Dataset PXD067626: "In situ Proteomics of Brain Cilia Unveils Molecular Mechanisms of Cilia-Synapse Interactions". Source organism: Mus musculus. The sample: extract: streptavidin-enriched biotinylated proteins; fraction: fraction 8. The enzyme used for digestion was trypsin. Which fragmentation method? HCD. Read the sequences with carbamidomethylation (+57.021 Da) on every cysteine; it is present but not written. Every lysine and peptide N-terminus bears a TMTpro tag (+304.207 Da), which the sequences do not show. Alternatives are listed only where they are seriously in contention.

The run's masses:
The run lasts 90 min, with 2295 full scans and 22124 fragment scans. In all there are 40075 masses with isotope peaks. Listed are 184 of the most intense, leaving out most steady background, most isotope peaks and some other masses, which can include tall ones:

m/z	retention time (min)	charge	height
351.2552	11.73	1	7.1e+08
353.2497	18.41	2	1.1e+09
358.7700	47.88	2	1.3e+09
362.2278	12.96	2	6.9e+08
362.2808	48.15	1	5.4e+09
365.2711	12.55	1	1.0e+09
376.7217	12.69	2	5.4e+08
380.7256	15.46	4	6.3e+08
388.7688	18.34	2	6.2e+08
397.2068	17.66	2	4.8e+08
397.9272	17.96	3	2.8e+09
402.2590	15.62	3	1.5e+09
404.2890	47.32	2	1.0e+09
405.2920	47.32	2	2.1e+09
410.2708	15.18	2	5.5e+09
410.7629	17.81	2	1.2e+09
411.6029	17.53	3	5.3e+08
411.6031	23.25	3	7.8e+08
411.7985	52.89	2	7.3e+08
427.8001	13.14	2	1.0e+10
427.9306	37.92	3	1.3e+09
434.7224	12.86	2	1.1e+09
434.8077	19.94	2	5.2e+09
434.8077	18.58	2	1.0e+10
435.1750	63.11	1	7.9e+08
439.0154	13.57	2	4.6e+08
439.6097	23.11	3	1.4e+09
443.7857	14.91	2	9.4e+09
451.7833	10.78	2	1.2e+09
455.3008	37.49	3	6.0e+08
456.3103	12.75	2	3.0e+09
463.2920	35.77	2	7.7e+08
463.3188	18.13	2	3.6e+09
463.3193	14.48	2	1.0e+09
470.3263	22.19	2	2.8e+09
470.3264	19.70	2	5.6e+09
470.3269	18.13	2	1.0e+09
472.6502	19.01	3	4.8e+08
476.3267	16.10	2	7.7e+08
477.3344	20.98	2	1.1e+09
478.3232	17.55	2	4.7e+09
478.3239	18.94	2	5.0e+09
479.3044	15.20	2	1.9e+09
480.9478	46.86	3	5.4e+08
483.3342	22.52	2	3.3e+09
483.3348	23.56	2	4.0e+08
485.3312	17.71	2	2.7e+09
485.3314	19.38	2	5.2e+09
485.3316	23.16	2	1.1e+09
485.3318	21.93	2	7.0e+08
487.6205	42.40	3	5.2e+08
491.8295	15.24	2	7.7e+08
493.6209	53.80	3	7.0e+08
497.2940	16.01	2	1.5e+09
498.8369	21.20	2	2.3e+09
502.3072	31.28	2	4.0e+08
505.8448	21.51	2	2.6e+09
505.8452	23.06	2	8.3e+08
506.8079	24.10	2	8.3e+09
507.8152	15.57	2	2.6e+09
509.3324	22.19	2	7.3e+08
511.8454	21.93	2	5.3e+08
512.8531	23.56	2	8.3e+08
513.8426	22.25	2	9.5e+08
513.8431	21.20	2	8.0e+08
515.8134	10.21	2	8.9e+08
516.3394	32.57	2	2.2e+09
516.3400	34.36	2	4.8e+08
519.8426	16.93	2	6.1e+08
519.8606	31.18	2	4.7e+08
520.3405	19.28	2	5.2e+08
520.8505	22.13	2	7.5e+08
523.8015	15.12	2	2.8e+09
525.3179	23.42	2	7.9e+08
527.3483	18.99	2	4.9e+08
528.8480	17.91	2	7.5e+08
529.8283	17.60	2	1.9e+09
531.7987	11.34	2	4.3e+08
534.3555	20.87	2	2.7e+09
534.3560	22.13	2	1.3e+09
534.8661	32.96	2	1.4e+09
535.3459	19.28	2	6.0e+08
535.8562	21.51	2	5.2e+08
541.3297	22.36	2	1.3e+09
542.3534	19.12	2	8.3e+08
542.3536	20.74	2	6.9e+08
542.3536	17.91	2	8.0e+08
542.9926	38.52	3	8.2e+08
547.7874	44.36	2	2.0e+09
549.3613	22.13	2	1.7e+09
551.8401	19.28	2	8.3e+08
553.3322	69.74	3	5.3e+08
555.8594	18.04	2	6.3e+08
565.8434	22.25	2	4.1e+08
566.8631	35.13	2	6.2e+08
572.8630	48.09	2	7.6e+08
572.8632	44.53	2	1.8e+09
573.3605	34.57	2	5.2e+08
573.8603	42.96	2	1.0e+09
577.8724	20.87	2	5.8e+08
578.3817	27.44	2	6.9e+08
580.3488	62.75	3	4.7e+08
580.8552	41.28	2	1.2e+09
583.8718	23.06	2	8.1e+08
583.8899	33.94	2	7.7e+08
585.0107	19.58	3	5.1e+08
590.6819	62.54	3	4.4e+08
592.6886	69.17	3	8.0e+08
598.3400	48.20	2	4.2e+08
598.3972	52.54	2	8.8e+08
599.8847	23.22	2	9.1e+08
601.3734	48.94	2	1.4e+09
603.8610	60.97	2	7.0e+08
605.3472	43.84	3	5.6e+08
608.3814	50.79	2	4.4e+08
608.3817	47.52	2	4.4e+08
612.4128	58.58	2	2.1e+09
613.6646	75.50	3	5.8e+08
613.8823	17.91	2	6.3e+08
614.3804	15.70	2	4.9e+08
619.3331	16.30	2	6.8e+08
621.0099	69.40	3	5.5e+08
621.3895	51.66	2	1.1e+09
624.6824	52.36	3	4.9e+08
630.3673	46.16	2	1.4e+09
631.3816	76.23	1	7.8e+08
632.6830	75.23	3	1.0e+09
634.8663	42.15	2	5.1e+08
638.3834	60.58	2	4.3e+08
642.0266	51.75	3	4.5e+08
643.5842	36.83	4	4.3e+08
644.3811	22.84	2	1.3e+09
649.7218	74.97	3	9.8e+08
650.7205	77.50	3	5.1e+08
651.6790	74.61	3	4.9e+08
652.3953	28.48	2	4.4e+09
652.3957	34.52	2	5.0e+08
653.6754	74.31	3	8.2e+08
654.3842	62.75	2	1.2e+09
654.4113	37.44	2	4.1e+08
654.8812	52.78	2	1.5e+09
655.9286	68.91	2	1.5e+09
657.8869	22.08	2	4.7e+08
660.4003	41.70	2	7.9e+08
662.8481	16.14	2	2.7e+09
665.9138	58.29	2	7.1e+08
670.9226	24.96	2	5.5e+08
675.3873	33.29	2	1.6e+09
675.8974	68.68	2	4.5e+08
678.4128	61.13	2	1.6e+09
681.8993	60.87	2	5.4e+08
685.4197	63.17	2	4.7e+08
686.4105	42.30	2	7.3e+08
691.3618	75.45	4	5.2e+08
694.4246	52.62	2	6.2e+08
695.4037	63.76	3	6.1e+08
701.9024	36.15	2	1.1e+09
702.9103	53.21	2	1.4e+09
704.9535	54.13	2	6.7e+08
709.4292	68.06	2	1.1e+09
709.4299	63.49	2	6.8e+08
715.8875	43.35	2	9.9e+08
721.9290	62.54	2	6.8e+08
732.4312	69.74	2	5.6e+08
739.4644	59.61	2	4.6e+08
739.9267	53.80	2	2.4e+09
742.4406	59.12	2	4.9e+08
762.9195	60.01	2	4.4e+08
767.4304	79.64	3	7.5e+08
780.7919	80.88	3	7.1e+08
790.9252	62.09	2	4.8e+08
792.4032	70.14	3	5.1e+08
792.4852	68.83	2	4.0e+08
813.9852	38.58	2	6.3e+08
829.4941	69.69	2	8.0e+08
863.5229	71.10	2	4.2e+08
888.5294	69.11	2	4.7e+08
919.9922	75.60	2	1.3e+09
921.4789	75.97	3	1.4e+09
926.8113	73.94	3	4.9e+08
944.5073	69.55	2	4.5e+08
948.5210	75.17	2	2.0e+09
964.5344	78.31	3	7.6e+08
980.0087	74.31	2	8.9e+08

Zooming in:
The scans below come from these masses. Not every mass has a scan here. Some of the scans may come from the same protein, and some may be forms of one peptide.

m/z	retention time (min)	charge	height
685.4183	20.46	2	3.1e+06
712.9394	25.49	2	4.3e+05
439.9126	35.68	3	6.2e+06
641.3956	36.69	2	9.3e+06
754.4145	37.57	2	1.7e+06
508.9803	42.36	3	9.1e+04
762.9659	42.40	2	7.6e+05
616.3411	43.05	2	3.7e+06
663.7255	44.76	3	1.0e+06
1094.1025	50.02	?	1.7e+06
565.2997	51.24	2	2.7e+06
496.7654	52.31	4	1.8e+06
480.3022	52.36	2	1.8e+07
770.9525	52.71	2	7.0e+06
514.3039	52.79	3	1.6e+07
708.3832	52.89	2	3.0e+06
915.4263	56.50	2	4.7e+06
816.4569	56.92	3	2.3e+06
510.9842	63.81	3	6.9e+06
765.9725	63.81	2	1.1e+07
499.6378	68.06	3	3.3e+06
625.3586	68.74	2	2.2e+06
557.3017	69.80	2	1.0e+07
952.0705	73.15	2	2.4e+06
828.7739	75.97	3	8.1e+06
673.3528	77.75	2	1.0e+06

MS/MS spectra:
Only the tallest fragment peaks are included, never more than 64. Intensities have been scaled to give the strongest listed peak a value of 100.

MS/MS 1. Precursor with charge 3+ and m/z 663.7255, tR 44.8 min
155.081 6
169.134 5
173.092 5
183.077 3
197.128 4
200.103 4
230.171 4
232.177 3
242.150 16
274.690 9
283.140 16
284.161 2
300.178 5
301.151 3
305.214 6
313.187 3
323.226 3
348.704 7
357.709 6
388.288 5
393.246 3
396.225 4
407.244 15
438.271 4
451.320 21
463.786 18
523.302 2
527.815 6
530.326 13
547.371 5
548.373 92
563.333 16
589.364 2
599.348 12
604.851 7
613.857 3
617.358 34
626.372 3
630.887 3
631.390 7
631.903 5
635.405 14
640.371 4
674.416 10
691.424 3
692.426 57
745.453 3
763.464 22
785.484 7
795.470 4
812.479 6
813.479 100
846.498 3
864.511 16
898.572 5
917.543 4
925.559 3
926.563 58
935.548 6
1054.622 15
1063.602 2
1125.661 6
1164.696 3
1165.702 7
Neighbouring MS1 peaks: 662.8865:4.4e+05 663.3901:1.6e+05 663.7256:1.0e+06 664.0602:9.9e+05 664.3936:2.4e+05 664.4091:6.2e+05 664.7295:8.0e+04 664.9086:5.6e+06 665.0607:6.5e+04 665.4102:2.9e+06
Possible identities: {"PQSPVIQATAGSPK": "99%"}
Source protein: Brefeldin A-inhibited guanine nucleotide-exchange protein 2 (Arfgef2, A2A5R2)
Identified fragments: y1 = 451.32, y2 = 548.37, y2 2+ = 274.69, y3 = 635.41, y4 = 692.43, y5 = 763.46, y6 = 864.51, y7 = 935.55, y8 = 1063.60, b2 = 530.33, b3 = 617.36, b5 = 813.48, b6 = 926.56, b7 = 1054.62, b8 = 1125.66, y4-H2O = 674.42, y5-H2O = 745.45, y6-H2O = 846.50, y7-H2O = 917.54, y8-H2O 2+ = 523.30, b3-H2O = 599.35, b5-H2O = 795.47, a3 = 589.36, a5 = 785.48, a6 = 898.57, AT-H2O internal = 155.08, PV-CO internal = 169.13, AT internal = 173.09, PV internal = 197.13, QA internal = 200.10, IQ internal = 242.15, QAT-H2O internal = 283.14, SPV internal = 284.16, QAT internal = 301.15, IQA internal = 313.19, PVIQ internal = 438.27, tag ion = 305.21

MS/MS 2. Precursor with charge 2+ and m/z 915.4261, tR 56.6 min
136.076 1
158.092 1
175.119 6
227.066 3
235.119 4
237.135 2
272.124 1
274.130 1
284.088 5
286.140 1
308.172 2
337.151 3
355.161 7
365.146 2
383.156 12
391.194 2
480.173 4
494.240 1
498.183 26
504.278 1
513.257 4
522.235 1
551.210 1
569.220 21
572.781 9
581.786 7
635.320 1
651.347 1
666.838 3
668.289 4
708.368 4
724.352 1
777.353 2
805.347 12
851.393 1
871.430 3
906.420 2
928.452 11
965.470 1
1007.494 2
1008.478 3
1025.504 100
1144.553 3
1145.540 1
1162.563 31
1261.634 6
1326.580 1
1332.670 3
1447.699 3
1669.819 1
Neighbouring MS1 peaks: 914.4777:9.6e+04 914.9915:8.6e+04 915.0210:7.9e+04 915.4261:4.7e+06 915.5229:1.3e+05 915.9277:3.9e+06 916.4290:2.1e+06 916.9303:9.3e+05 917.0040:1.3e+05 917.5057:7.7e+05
Possible identities: {"FIT(+79.97)DCTGLFSER": "50%", "FITDCT(+79.97)GLFSER": "20%"}
Source protein: E3 UFM1-protein ligase 1 (Ufl1, Q8CCJ3), if the peptide is right
Identified fragments under the best match: y1 = 175.12, y3 = 391.19, y5 = 651.35, y6 = 708.37, y1-NH3 = 158.09, precursor-H2O 2+ = 906.42

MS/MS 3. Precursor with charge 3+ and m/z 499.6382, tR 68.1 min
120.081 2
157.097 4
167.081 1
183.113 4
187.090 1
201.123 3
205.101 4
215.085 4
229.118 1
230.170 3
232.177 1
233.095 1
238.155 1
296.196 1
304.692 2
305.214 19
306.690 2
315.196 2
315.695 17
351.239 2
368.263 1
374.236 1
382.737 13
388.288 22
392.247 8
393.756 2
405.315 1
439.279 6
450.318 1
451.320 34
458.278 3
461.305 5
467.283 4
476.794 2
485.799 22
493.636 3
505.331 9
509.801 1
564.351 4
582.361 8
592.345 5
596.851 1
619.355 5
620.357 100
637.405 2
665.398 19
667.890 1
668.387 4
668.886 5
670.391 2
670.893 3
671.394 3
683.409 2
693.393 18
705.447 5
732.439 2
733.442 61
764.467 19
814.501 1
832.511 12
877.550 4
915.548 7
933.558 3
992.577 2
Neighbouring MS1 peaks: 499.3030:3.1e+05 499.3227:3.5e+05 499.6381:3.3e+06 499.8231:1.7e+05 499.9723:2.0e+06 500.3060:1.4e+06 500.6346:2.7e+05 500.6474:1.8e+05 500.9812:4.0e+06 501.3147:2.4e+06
Possible identities: {"SLDLVT(-18.01)MK": "85%"}
Source protein: Septin-6 (Septin6, Q9R1T4) (or a close relative)
Identified fragments: y1 = 451.32, y2 = 582.36, y3 = 665.40, y4 = 764.47, y4 2+ = 382.74, y5 = 877.55, y5 2+ = 439.28, y6 = 992.58, b1 = 392.25, b2 = 505.33, b3 = 620.36, b4 = 733.44, b5 = 832.51, b6 = 915.55, y2-H2O = 564.35, b5-H2O = 814.50, a4 = 705.45, precursor-H2O 3+ = 493.64, VT(-18.01) internal = 183.11, T(-18.01)M-CO internal = 187.09, LD-CO internal = 201.12, T(-18.01)M internal = 215.09, LD internal = 229.12, LVT(-18.01) internal = 296.20, tag ion = 305.21

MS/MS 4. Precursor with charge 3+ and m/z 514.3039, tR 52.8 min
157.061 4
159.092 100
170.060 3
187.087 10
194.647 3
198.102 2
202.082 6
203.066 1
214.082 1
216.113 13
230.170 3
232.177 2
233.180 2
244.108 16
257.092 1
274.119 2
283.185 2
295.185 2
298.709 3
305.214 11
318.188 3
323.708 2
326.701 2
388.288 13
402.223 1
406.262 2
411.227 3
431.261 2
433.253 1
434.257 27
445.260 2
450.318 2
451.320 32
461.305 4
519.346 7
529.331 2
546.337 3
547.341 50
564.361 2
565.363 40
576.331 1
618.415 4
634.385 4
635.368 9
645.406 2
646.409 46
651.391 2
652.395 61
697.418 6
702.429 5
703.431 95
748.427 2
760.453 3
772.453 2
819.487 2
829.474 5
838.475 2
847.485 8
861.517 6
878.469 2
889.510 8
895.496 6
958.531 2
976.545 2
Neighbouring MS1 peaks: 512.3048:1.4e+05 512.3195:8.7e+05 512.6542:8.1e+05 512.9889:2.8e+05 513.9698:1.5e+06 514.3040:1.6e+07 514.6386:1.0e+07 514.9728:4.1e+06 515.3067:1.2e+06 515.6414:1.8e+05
Possible identities: {"EIVGWSNK": "99%"}
Source protein: Glutamate decarboxylase 1 (Gad1, P48318)
Identified fragments: y1 = 451.32, y2 = 565.36, y2 2+ = 283.19, y3 = 652.40, y3 2+ = 326.70, y4 = 838.48, y5 = 895.50, b1 = 434.26, b2 = 547.34, b3 = 646.41, b4 = 703.43, b5 = 889.51, b6 = 976.55, y3-H2O = 634.39, y3-NH3 = 635.37, y3-NH3 2+ = 318.19, y4-NH3 2+ = 411.23, y5-NH3 = 878.47, b2-H2O = 529.33, b6-H2O = 958.53, a1 = 406.26, a2 = 519.35, a3 = 618.42, a5 = 861.52, SN internal = 202.08, GW-CO internal = 216.11, GW internal = 244.11, WS internal = 274.12, Imm-W = 159.09, tag ion = 305.21

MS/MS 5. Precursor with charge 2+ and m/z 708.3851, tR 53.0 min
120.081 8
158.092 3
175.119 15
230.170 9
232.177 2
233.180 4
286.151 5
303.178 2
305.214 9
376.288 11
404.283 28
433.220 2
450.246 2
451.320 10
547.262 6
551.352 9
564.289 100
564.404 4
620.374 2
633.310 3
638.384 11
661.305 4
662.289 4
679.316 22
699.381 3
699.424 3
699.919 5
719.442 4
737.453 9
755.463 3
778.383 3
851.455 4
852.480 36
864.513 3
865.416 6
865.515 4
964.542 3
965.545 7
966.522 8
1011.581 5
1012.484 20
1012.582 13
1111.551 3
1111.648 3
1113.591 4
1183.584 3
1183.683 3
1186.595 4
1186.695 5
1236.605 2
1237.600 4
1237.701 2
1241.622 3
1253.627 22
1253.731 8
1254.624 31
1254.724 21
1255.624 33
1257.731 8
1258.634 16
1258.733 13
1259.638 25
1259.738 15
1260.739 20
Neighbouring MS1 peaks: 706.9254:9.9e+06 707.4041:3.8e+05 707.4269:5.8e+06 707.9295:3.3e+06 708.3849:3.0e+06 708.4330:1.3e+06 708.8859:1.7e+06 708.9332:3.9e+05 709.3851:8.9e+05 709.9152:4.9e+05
Possible identities: {"VFSVN(+0.98)NFQR": "99%"}
Source protein: Metabotropic glycine receptor (Gpr158, Q8C419)
Identified fragments: y1 = 175.12, y2 = 303.18, y3 = 450.25, y4 = 564.29, y5 = 679.32, y6 = 778.38, y7 = 865.42, y8 = 1012.48, b1 = 404.28, b2 = 551.35, b3 = 638.38, b4 = 737.45, b5 = 852.48, b6 = 966.52, b7 = 1113.59, y1-NH3 = 158.09, y2-NH3 = 286.15, y4-NH3 = 547.26, y5-NH3 = 662.29, b3-H2O = 620.37, b4-H2O = 719.44, a1 = 376.29, precursor-H2O 2+ = 699.38, Imm-F = 120.08, tag ion = 305.21

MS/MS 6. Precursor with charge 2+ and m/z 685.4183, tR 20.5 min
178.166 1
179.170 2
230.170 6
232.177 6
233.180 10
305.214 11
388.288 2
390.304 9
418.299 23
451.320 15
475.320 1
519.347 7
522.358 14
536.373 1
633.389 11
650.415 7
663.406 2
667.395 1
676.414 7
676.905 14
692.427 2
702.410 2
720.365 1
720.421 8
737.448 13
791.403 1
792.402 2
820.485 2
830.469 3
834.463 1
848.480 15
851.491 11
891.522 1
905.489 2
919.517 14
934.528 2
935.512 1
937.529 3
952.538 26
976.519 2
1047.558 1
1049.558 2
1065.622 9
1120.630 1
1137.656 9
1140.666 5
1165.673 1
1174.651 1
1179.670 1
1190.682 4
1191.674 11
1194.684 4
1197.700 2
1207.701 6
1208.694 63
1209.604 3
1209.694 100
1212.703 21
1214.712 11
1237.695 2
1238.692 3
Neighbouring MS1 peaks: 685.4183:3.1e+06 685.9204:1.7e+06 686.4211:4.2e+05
Possible identities: {"LTNSQAK": "99%"}
Source protein: WD repeat-containing protein 81 (Wdr81, Q5ND34)
Identified fragments: y1 = 451.32, y2 = 522.36, y3 = 650.42, y4 = 737.45, y5 = 851.49, y6 = 952.54, b1 = 418.30, b2 = 519.35, b3 = 633.39, b4 = 720.42, b5 = 848.48, b6 = 919.52, y5-NH3 = 834.46, y6-H2O = 934.53, y6-NH3 = 935.51, b4-H2O = 702.41, b5-H2O = 830.47, a1 = 390.30, a4 = 692.43, a5 = 820.49, a6 = 891.52, precursor-H2O 2+ = 676.41, precursor-NH3 2+ = 676.91, tag ion = 305.21

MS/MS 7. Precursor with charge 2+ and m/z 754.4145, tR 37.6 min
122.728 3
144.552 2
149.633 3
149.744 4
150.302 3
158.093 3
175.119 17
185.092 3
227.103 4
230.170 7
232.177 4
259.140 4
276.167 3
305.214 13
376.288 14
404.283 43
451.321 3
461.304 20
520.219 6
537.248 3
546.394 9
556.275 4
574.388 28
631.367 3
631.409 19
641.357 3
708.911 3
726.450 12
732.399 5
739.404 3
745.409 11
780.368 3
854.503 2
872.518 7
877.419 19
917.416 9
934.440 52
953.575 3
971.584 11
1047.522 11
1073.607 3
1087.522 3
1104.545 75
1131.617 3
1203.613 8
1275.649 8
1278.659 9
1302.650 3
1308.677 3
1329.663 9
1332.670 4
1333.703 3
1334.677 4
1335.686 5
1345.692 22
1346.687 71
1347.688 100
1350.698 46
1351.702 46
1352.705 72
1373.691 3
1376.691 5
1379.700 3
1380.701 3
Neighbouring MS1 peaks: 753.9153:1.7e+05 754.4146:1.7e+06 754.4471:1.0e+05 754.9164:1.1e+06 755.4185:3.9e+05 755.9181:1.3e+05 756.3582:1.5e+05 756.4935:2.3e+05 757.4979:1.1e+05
Possible identities: {"VGIGPGSVCTTR": "99%"}
Source protein: GMP reductase 2 (Gmpr2, Q99L27)
Identified fragments: y1 = 175.12, y2 = 276.17, y4 = 537.25, y7 = 780.37, y8 = 877.42, y9 = 934.44, y10 = 1047.52, y11 = 1104.55, b1 = 404.28, b2 = 461.30, b3 = 574.39, b4 = 631.41, b7 = 872.52, b8 = 971.58, b9 = 1131.62, b11 = 1333.70, y1-NH3 = 158.09, y2-NH3 = 259.14, y4-NH3 = 520.22, y9-NH3 = 917.42, y11-NH3 = 1087.52, b7-H2O = 854.50, b8-H2O = 953.58, a1 = 376.29, a3 = 546.39, precursor-H2O 2+ = 745.41, tag ion = 305.21

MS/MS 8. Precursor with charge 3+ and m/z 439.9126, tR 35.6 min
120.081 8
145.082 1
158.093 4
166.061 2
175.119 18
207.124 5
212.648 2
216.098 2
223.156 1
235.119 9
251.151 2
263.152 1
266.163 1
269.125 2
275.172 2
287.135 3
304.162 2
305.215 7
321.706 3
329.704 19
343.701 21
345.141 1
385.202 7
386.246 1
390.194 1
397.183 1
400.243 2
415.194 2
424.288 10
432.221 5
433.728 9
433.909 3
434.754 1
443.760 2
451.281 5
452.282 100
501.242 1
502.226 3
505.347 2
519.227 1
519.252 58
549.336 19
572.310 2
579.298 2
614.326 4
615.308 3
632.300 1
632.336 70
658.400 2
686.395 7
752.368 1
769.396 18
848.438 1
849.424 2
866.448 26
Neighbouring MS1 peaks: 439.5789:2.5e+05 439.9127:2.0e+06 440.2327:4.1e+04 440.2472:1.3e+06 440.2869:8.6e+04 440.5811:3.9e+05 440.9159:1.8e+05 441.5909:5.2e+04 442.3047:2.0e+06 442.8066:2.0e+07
Possible identities: {"FPHLSQER": "99%"}
Source protein: Large ribosomal subunit protein uL29m (Mrpl47, Q8K2Y7)
Identified fragments: y1 = 175.12, y2 = 304.16, y3 = 432.22, y4 = 519.25, y5 = 632.34, y6 = 769.40, y6 2+ = 385.20, y7 = 866.45, y7 2+ = 433.73, b1 = 452.28, b2 = 549.34, b3 = 686.40, b3 2+ = 343.70, b4 2+ = 400.24, b5 2+ = 443.76, b7 2+ = 572.31, y1-NH3 = 158.09, y2-NH3 = 287.14, y3-NH3 = 415.19, y4-H2O = 501.24, y4-NH3 = 502.23, y5-H2O = 614.33, y5-NH3 = 615.31, y6-NH3 = 752.37, y7-H2O = 848.44, y7-NH3 = 849.42, b5-H2O 2+ = 434.75, a1 = 424.29, a3 = 658.40, precursor-H2O 3+ = 433.91, PH-CO internal = 207.12, SQ internal = 216.10, HL-CO internal = 223.16, PH internal = 235.12, HL internal = 251.15, SQE internal = 345.14, Imm-F = 120.08, tag ion = 305.22

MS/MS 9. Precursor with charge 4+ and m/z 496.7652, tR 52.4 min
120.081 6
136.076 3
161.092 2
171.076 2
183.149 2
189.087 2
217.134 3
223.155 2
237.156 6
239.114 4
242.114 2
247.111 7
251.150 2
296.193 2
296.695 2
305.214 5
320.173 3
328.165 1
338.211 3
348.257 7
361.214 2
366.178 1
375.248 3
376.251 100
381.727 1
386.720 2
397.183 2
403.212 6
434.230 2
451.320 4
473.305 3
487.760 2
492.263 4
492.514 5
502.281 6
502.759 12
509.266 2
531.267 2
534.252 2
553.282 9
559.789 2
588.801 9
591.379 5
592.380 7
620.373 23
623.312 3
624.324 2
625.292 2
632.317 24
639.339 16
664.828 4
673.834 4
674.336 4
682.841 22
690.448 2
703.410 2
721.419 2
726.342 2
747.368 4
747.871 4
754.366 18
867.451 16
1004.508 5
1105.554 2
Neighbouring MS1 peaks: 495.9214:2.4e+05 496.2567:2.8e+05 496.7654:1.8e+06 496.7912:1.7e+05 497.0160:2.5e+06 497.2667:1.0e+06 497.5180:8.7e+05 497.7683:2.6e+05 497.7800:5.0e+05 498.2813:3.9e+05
Possible identities: {"APFTSATHLDHVRPM": "99%"}
Source protein: Brefeldin A-inhibited guanine nucleotide-exchange protein 2 (Arfgef2, A2A5R2)
Identified fragments: y2 = 247.11, y3 = 403.21, y4 = 502.28, y5 = 639.34, y5 2+ = 320.17, y6 = 754.37, y7 = 867.45, y7 2+ = 434.23, y8 = 1004.51, y8 2+ = 502.76, y9 = 1105.55, y9 2+ = 553.28, y10 2+ = 588.80, y11 2+ = 632.32, y12 2+ = 682.84, b1 = 376.25, b2 = 473.31, b3 = 620.37, b4 = 721.42, y11-H2O 2+ = 623.31, y12-H2O 2+ = 673.83, y13-H2O 2+ = 747.37, b4-H2O = 703.41, a1 = 348.26, a3 = 592.38, precursor-H2O 4+ = 492.26, precursor-NH3 4+ = 492.51, TS-CO internal = 161.09, TS-H2O internal = 171.08, TS internal = 189.09, HL-CO internal = 223.16, TH internal = 239.11, HL internal = 251.15, HLD internal = 366.18, SATH internal = 397.18, Imm-F = 120.08, tag ion = 305.21, y12-H2O 2+ 13C = 674.34, y13-H2O 2+ 13C = 747.87

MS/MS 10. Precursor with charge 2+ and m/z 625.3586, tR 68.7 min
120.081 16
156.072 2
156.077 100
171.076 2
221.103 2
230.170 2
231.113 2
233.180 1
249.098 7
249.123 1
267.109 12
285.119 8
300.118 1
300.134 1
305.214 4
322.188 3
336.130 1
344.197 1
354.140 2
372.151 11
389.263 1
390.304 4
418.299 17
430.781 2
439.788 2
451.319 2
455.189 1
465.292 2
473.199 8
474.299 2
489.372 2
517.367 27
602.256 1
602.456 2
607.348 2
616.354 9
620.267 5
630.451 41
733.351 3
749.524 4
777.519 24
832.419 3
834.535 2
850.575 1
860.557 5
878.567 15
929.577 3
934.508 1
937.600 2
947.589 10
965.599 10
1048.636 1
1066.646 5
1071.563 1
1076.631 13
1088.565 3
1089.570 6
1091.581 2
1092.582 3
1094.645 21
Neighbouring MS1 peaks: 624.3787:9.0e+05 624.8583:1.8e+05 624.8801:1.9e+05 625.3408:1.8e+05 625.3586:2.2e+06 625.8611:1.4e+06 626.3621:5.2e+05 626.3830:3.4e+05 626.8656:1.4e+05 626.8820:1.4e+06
Possible identities: {"LVLFTSEH": "99%"}
Source protein: Glutamate decarboxylase 1 (Gad1, P48318)
Identified fragments: y1 = 156.08, y2 = 285.12, y3 = 372.15, y4 = 473.20, y5 = 620.27, y6 = 733.35, y7 = 832.42, b1 = 418.30, b2 = 517.37, b3 = 630.45, b4 = 777.52, b5 = 878.57, b6 = 965.60, b7 = 1094.65, y2-H2O = 267.11, y3-H2O = 354.14, y4-H2O = 455.19, y5-H2O = 602.26, b5-H2O = 860.56, b6-H2O = 947.59, b7-H2O = 1076.63, a1 = 390.30, a2 = 489.37, a3 = 602.46, a4 = 749.52, a5 = 850.58, a6 = 937.60, a7 = 1066.65, precursor-H2O 2+ = 616.35, FT-H2O internal = 231.11, FT internal = 249.12, Imm-F = 120.08, tag ion = 305.21

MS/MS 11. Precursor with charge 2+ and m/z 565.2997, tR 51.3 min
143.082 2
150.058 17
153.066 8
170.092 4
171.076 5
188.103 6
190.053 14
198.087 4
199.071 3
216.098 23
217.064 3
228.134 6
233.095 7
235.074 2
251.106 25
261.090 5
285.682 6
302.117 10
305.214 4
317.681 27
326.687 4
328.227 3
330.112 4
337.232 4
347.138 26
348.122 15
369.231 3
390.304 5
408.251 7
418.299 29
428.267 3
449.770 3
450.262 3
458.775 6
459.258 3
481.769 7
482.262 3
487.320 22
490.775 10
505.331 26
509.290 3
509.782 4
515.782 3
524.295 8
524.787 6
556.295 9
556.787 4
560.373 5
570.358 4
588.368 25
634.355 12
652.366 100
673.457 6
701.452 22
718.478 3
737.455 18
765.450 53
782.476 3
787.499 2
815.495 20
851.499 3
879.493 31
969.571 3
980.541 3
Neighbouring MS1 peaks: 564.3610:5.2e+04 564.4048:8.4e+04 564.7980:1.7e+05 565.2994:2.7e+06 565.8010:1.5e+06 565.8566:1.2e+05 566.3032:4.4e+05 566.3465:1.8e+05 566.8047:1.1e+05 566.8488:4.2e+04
Possible identities: {"LSM(+15.99)INTM": "99%"}
Source protein: Endophilin-A1 (Sh3gl2, Q62420)
Identified fragments: y1 = 150.06, y2 = 251.11, b1 = 418.30, b2 = 505.33, b3 = 652.37, b4 = 765.45, b5 = 879.49, b6 = 980.54, y2-H2O = 233.10, y3-H2O = 347.14, y3-NH3 = 348.12, b2-H2O = 487.32, b3-CH4SO = 588.37, b3-H2O = 634.36, b4-CH4SO = 701.45, b5-CH4SO = 815.50, a1 = 390.30, a4 = 737.46, a5 = 851.50, precursor-H2O 2+ = 556.30, precursor-NH3 2+ = 556.79, NT-CO internal = 188.10, NT-H2O internal = 198.09, NT internal = 216.10, SM(+15.99)-H2O internal = 217.06, IN internal = 228.13, SM(+15.99) internal = 235.07, tag ion = 305.21

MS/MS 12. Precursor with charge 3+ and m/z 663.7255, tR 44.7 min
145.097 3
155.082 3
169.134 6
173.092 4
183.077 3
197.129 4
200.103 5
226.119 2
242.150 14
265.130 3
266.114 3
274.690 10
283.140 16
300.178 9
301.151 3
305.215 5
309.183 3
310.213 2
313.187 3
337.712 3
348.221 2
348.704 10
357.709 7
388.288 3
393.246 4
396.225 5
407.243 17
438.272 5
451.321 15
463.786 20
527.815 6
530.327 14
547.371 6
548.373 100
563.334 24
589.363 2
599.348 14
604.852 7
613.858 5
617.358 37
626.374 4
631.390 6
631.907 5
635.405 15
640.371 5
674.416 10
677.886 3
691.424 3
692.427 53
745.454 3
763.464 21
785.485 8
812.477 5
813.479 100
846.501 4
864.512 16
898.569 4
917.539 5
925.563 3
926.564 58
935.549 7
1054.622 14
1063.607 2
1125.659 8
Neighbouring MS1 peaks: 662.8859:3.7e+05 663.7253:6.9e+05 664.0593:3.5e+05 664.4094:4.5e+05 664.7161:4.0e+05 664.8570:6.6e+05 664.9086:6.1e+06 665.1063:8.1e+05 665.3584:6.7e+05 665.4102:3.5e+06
Same precursor as scan 1 and at about the same time. The peaks in common include that scan's y2, y2 2+, y3, y4, y5, y6, y7 and y8.
Possible identities: {"PQSPVIQATAGSPK": "99%"}
Source protein: Brefeldin A-inhibited guanine nucleotide-exchange protein 2 (Arfgef2, A2A5R2)
Identified fragments: y1 = 451.32, y2 = 548.37, y2 2+ = 274.69, y3 = 635.41, y4 = 692.43, y5 = 763.46, y6 = 864.51, y7 = 935.55, y8 = 1063.61, b2 = 530.33, b3 = 617.36, b5 = 813.48, b6 = 926.56, b7 = 1054.62, b8 = 1125.66, y4-H2O = 674.42, y4-H2O 2+ = 337.71, y5-H2O = 745.45, y6-H2O = 846.50, y7-H2O = 917.54, b3-H2O = 599.35, a3 = 589.36, a5 = 785.49, a6 = 898.57, AT-CO internal = 145.10, AT-H2O internal = 155.08, PV-CO internal = 169.13, AT internal = 173.09, PV internal = 197.13, QA internal = 200.10, IQ internal = 242.15, QAT-H2O internal = 283.14, QAT internal = 301.15, PVI internal = 310.21, IQA internal = 313.19, PVIQ internal = 438.27, tag ion = 305.22

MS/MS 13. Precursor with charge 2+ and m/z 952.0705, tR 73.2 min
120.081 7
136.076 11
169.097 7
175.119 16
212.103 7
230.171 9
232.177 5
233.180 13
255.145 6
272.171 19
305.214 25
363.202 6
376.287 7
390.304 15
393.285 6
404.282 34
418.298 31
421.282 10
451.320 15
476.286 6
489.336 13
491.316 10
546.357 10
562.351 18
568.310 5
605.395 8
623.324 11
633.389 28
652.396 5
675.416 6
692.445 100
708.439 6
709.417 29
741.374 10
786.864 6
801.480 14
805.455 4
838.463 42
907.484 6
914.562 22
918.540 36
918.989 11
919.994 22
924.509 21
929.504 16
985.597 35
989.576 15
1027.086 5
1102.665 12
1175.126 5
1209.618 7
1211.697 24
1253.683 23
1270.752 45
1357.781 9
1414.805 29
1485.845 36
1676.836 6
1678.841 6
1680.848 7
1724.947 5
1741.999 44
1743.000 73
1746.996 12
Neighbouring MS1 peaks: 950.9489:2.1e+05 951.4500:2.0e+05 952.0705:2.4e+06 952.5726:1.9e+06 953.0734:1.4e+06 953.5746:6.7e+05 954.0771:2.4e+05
Possible identities: {"LAGSPALAPEPPLIPR": "99%"}
Source protein: WD repeat-containing protein 81 (Wdr81, Q5ND34)
Identified fragments: y1 = 175.12, y2 = 272.17, y6 = 692.45, y8 = 918.54, y9 = 989.58, y10 = 1102.67, y12 = 1270.75, y13 = 1357.78, y14 = 1414.81, y15 = 1485.85, b1 = 418.30, b2 = 489.34, b3 = 546.36, b4 = 633.39, b6 = 801.48, b7 = 914.56, b8 = 985.60, b10 = 1211.70, y2-NH3 = 255.15, y6-NH3 = 675.42, a1 = 390.30, a4 = 605.40, PA internal = 169.10, PPLI internal = 421.28, tag ion = 305.21

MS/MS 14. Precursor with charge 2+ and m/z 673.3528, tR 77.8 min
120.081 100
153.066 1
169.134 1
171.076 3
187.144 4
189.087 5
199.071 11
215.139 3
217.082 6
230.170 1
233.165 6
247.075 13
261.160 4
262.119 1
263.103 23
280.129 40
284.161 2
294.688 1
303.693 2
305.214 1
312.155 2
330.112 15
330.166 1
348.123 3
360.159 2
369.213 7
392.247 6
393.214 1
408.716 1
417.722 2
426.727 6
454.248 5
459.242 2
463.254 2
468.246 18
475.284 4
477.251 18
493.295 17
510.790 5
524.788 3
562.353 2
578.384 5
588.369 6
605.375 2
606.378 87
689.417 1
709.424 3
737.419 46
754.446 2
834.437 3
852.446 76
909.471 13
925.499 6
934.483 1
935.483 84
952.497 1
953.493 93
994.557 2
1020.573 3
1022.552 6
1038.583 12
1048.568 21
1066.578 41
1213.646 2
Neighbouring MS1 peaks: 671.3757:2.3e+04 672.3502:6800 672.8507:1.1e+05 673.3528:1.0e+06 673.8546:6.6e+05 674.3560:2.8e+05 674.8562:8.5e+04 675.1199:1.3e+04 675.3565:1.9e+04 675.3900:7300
Possible identities: {"STLMDTLFN": "99%"}
Source protein: Septin-6 (Septin6, Q9R1T4) (or a close relative)
Identified fragments: y2 = 280.13, y3 = 393.21, b1 = 392.25, b2 = 493.30, b3 = 606.38, b4 = 737.42, b5 = 852.45, b6 = 953.49, b7 = 1066.58, b8 = 1213.65, y2-H2O = 262.12, y2-NH3 = 263.10, b2-H2O = 475.28, b3-H2O = 588.37, b5-H2O = 834.44, b6-H2O = 935.48, b7-H2O = 1048.57, a3 = 578.38, a4 = 709.42, a6 = 925.50, a7 = 1038.58, TL-CO internal = 187.14, DT-CO internal = 189.09, DT-H2O internal = 199.07, TL internal = 215.14, DT internal = 217.08, LF-CO internal = 233.17, MD internal = 247.08, LF internal = 261.16, DTL-H2O internal = 312.16, MDT-H2O internal = 330.11, DTL internal = 330.17, MDT internal = 348.12, LMD internal = 360.16, Imm-F = 120.08, tag ion = 305.21

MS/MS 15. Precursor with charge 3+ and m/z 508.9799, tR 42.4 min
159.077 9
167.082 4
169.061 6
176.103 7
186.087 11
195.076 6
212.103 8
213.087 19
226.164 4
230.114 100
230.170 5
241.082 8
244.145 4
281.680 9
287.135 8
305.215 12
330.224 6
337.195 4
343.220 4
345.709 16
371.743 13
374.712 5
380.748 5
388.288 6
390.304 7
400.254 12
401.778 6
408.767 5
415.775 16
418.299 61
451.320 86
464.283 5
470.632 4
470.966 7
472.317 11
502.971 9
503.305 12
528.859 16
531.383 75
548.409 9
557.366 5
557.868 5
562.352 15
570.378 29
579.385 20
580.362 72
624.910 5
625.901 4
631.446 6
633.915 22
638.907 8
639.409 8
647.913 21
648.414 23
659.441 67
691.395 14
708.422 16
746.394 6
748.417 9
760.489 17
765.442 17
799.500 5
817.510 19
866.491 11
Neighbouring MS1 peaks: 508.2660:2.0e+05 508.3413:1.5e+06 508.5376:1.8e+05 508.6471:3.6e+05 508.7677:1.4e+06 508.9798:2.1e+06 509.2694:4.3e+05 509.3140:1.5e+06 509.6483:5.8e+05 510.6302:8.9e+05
Possible identities: {"LLQTGQEK": "99%"}
Source protein: Large ribosomal subunit protein uL29m (Mrpl47, Q8K2Y7)
Identified fragments: y1 = 451.32, y1 2+ = 226.16, y2 = 580.36, y3 = 708.42, y4 = 765.44, y5 = 866.49, b1 = 418.30, b2 = 531.38, b3 = 659.44, b4 = 760.49, b5 = 817.51, y2-H2O = 562.35, y2-H2O 2+ = 281.68, y3-NH3 = 691.40, y3-H2O 2+ = 345.71, y4-NH3 = 748.42, y4-NH3 2+ = 374.71, b5-H2O = 799.50, a1 = 390.30, a3 = 631.45, precursor-H2O 3+ = 502.97, precursor-NH3 3+ = 503.31, TG internal = 159.08, GQ internal = 186.09, QT-H2O internal = 212.10, QT internal = 230.11, QTG internal = 287.14, tag ion = 305.22

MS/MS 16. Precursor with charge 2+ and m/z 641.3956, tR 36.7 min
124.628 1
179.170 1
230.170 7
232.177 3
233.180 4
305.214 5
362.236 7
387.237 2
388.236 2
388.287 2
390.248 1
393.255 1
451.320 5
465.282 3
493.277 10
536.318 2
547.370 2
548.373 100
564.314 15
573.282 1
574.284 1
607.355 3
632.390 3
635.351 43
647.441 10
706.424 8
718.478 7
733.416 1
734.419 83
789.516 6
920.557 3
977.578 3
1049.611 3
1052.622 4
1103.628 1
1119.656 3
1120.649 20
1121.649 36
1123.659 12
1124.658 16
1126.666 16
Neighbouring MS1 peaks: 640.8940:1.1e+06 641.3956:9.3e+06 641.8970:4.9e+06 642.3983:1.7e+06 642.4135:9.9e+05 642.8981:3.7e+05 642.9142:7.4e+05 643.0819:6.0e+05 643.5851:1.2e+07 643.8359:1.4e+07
Possible identities: {"GMAAVPK": "99%"}
Source protein: Glutamate decarboxylase 1 (Gad1, P48318)
Identified fragments: y1 = 451.32, y2 = 548.37, y3 = 647.44, y4 = 718.48, y5 = 789.52, y6 = 920.56, b1 = 362.24, b2 = 493.28, b3 = 564.31, b4 = 635.35, b5 = 734.42, a2 = 465.28, a3 = 536.32, a4 = 607.36, a5 = 706.42, precursor-H2O 2+ = 632.39, tag ion = 305.21

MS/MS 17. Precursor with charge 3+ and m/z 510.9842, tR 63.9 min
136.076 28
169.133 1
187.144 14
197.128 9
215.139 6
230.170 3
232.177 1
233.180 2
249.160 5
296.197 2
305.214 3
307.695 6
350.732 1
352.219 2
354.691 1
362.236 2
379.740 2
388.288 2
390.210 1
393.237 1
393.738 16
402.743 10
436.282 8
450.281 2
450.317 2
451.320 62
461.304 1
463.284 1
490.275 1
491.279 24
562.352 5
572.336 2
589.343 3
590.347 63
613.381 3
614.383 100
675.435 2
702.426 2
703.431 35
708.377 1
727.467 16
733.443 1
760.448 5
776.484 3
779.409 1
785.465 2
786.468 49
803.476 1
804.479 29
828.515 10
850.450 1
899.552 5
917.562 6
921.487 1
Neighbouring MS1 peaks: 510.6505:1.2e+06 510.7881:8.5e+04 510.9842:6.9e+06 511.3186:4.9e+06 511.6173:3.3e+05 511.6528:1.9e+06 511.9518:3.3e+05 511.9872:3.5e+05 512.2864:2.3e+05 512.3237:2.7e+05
Possible identities: {"GEVLTLYK": "99%"}
Source protein: Electron transfer flavoprotein regulatory factor 1 (Etfrf1, Q91V16)
Identified fragments: y1 = 451.32, y2 = 614.38, y2 2+ = 307.70, y3 = 727.47, y4 = 828.52, b1 = 362.24, b2 = 491.28, b3 = 590.35, b4 = 703.43, b5 = 804.48, b6 = 917.56, b3-H2O = 572.34, b5-H2O = 786.47, b6-H2O = 899.55, a2 = 463.28, a3 = 562.35, a4 = 675.44, a5 = 776.48, LT-CO internal = 187.14, LT-H2O internal = 197.13, LT internal = 215.14, Imm-Y = 136.08, tag ion = 305.21

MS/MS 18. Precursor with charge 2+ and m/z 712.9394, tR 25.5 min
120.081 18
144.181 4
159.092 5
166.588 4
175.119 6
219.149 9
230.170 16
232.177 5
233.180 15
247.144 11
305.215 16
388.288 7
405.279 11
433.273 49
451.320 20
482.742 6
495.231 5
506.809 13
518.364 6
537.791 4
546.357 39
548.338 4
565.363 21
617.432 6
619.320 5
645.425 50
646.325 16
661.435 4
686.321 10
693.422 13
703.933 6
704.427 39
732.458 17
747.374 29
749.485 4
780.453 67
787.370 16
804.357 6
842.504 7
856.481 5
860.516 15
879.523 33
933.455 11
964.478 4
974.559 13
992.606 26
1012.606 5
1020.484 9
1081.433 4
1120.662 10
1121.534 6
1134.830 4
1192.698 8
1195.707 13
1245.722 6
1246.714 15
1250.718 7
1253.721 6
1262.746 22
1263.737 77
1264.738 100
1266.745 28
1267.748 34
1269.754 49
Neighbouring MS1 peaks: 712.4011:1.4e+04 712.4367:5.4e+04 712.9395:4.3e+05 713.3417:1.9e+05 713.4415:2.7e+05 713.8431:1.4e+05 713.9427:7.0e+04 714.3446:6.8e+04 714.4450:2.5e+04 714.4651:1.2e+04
Possible identities: {"QLVSQNK": "99%"}
Source protein: E3 UFM1-protein ligase 1 (Ufl1, Q8CCJ3)
Identified fragments: y1 = 451.32, y2 = 565.36, y3 = 693.42, y4 = 780.45, y5 = 879.52, y6 = 992.61, b1 = 433.27, b2 = 546.36, b3 = 645.43, b4 = 732.46, b5 = 860.52, b6 = 974.56, y2-NH3 = 548.34, b5-H2O = 842.50, a1 = 405.28, a2 = 518.36, a3 = 617.43, precursor-H2O 2+ = 703.93, precursor-NH3 2+ = 704.43, tag ion = 305.22

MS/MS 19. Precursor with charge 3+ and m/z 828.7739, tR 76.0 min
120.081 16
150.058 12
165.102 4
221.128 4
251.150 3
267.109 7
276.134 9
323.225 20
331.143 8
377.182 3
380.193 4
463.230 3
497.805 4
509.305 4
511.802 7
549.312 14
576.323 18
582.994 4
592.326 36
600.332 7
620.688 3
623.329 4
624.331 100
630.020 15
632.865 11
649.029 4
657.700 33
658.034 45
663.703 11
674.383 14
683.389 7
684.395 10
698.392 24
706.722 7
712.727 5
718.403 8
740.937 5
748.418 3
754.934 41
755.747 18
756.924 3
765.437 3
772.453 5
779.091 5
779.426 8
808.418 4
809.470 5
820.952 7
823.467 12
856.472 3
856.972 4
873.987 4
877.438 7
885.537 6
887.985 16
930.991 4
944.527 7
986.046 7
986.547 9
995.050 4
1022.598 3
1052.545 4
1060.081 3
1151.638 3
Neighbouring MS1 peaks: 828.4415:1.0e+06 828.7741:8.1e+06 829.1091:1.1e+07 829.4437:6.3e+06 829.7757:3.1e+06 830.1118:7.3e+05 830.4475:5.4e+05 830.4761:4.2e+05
Possible identities: unassigned

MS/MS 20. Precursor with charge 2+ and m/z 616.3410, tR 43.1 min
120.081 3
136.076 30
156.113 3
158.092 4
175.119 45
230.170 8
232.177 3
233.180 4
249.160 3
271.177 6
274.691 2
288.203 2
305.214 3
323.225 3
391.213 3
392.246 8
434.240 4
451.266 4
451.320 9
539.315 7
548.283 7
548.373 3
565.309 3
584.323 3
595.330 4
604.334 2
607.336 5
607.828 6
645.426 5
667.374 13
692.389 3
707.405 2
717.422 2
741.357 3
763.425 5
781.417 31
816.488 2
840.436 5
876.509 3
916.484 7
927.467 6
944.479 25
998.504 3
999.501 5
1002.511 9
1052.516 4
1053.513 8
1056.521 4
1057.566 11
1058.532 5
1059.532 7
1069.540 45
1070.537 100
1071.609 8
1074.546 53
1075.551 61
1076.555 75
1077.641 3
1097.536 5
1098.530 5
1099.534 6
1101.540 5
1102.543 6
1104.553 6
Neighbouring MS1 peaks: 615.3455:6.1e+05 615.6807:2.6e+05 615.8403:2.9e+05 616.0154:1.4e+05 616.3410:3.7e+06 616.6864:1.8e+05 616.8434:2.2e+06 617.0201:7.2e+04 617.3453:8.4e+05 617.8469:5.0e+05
Possible identities: {"SFQNYIR": "99%"}
Source protein: Ras GTPase-activating protein 3 (Rasa3, Q60790)
Identified fragments: y1 = 175.12, y2 = 288.20, y3 = 451.27, y4 = 565.31, y6 = 840.44, b1 = 392.25, b2 = 539.32, b3 = 667.37, b4 = 781.42, b5 = 944.48, b6 = 1057.57, y1-NH3 = 158.09, y2-NH3 = 271.18, y3-NH3 = 434.24, y4-NH3 = 548.28, a5 = 916.48, precursor-H2O 2+ = 607.34, precursor-NH3 2+ = 607.83, Imm-F = 120.08, Imm-Y = 136.08, tag ion = 305.21

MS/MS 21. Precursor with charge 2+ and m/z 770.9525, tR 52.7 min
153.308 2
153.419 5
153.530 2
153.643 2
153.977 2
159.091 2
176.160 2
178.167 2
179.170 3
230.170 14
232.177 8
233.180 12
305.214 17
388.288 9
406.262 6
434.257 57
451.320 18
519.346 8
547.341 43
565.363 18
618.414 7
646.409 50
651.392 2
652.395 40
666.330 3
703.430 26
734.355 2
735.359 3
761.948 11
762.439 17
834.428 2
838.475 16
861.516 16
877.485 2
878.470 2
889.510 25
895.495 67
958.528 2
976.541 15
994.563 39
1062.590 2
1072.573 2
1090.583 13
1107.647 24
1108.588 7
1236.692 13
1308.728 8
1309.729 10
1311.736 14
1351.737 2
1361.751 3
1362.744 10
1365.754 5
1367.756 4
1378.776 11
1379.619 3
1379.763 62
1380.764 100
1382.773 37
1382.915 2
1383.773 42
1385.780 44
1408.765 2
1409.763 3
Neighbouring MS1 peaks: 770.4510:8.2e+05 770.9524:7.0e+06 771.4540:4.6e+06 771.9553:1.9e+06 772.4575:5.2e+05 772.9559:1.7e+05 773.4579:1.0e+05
The same neutral mass as scan 4, in a different charge state and at about the same time. Recurring here: that scan's b4, b5, b6, y1, y2, y3, y4 and y5.
Possible identities: {"EIVGWSNK": "99%"}
Source protein: Glutamate decarboxylase 1 (Gad1, P48318)
Identified fragments: y1 = 451.32, y2 = 565.36, y3 = 652.40, y4 = 838.48, y5 = 895.50, y6 = 994.56, y7 = 1107.65, b1 = 434.26, b2 = 547.34, b3 = 646.41, b4 = 703.43, b5 = 889.51, b6 = 976.54, b7 = 1090.58, y5-H2O = 877.49, y5-NH3 = 878.47, b6-H2O = 958.53, b7-H2O = 1072.57, a1 = 406.26, a2 = 519.35, a3 = 618.41, a5 = 861.52, a7 = 1062.59, precursor-H2O 2+ = 761.95, precursor-NH3 2+ = 762.44, Imm-W = 159.09, tag ion = 305.21

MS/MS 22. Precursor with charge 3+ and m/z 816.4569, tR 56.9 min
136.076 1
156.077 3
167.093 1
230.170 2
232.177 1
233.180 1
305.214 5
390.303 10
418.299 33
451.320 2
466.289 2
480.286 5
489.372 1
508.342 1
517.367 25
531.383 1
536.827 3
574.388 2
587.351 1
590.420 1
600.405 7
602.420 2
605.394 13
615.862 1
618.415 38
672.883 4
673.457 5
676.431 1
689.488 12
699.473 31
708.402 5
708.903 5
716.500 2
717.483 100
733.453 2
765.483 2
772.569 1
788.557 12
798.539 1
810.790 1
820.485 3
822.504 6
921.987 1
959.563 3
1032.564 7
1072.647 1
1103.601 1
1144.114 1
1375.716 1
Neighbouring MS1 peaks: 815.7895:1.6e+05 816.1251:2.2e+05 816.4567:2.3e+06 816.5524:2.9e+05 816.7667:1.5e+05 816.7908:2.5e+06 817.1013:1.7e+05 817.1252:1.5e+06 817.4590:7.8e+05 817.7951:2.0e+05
Possible identities: {"LIAYGHITGNAPDSGAPGK": "99%"}
Source protein: Brefeldin A-inhibited guanine nucleotide-exchange protein 2 (Arfgef2, A2A5R2)
Identified fragments: y1 = 451.32, y2 = 508.34, y3 = 605.39, y4 = 676.43, y5 = 733.45, y6 = 820.49, y8 = 1032.56, y9 = 1103.60, y12 = 1375.72, b1 = 418.30, b2 = 531.38, b3 = 602.42, b4 = 765.48, b5 = 822.50, b6 = 959.56, b6 2+ = 480.29, b7 = 1072.65, b7 2+ = 536.83, b8 2+ = 587.35, b9 2+ = 615.86, b10 2+ = 672.88, b11 2+ = 708.40, b16 2+ = 921.99, a1 = 390.30, Imm-Y = 136.08, tag ion = 305.21, b11 2+ 13C = 708.90

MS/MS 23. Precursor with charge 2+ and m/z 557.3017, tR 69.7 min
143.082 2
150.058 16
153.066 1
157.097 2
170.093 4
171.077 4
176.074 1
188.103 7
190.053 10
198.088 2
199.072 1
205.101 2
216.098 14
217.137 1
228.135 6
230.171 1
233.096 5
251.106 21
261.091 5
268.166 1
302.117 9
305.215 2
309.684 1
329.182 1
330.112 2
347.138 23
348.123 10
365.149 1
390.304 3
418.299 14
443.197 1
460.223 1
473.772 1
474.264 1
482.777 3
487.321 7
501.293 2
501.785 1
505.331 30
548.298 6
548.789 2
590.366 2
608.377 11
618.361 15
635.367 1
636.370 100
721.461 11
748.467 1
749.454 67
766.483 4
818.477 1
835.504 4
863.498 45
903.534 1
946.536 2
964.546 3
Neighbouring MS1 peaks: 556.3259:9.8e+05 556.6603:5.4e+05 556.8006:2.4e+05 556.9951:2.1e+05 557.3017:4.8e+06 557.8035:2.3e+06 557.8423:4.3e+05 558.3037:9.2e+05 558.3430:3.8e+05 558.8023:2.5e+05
Compared with scan 11, the neutral mass is about 16.00 Da lighter. Recurring here: that scan's b1, b2, y1 and y2. Shifted by that mass: that scan's b3 to 636.37, b4 to 749.45, b5 to 863.50, b6 to 964.55.
Possible identities: {"LSMINTM": "99%"}
Source protein: Endophilin-A1 (Sh3gl2, Q62420)
Identified fragments: y1 = 150.06, y2 = 251.11, y3 = 365.15, b1 = 418.30, b2 = 505.33, b3 = 636.37, b4 = 749.45, b5 = 863.50, b6 = 964.55, y2-H2O = 233.10, y3-H2O = 347.14, y3-NH3 = 348.12, y4-H2O = 460.22, b2-H2O = 487.32, b3-H2O = 618.36, b6-H2O = 946.54, a1 = 390.30, a3 = 608.38, a4 = 721.46, a5 = 835.50, precursor-H2O 2+ = 548.30, precursor-NH3 2+ = 548.79, NT-CO internal = 188.10, NT-H2O internal = 198.09, NT internal = 216.10, IN internal = 228.14, INT internal = 329.18, tag ion = 305.22

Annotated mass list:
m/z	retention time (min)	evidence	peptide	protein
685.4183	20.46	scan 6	LTNSQAK	Wdr81
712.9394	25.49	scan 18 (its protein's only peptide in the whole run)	QLVSQNK	Ufl1 (rests on one peptide)
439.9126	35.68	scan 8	FPHLSQER	Mrpl47
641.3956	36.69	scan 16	GMAAVPK	Gad1
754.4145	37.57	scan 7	VGIGPGSVCTTR	Gmpr2
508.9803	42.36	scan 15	LLQTGQEK	Mrpl47
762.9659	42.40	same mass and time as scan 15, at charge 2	LLQTGQEK	Mrpl47
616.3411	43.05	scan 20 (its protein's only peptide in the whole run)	SFQNYIR	Rasa3 (rests on one peptide)
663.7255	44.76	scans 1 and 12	PQSPVIQATAGSPK	Arfgef2
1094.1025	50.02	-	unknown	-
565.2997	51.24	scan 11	LSM(+15.99)INTM	Sh3gl2
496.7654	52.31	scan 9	APFTSATHLDHVRPM	Arfgef2
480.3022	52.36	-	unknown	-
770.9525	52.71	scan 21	EIVGWSNK	Gad1
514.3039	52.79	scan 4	EIVGWSNK	Gad1
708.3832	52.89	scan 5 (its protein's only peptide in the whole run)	VFSVN(+0.98)NFQR	Gpr158 (rests on one peptide)
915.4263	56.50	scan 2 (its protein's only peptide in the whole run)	FIT(+79.97)DCTGLFSER (uncertain)	Ufl1, if the peptide is right (rests on one peptide)
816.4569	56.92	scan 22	LIAYGHITGNAPDSGAPGK	Arfgef2
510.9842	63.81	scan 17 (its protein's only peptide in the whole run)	GEVLTLYK	Etfrf1 (rests on one peptide)
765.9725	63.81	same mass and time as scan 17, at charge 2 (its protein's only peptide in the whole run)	GEVLTLYK	Etfrf1 (rests on one peptide)
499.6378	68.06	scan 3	SLDLVT(-18.01)MK	Septin6 (or a close relative)
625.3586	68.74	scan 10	LVLFTSEH	Gad1
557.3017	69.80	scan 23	LSMINTM	Sh3gl2
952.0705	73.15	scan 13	LAGSPALAPEPPLIPR	Wdr81
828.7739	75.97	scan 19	unknown	-
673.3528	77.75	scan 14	STLMDTLFN	Septin6 (or a close relative)

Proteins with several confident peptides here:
- Scans 1, 9, 12 and 22: 3 peptides of Brefeldin A-inhibited guanine nucleotide-exchange protein 2 (Arfgef2, A2A5R2). These scans cover residues 94-112, 216-229 and 886-900 of its 1792 residues.
- Scans 3 and 14: 2 peptides of Septin-6 (Septin6, Q9R1T4). These scans cover residues 56-64 and 164-171 of its 434 residues. Each could also come from a close relative.
- Scans 4, 10, 16 and 21: 3 peptides of Glutamate decarboxylase 1 (Gad1, P48318). These scans cover residues 234-241 and 274-288 of its 593 residues.
- Scans 6 and 13: 2 peptides of WD repeat-containing protein 81 (Wdr81, Q5ND34). These scans cover residues 251-257 and 590-605 of its 1934 residues.
- Scans 8 and 15: 2 peptides of Large ribosomal subunit protein uL29m (Mrpl47, Q8K2Y7). These scans cover residues 157-164 and 240-247 of its 252 residues.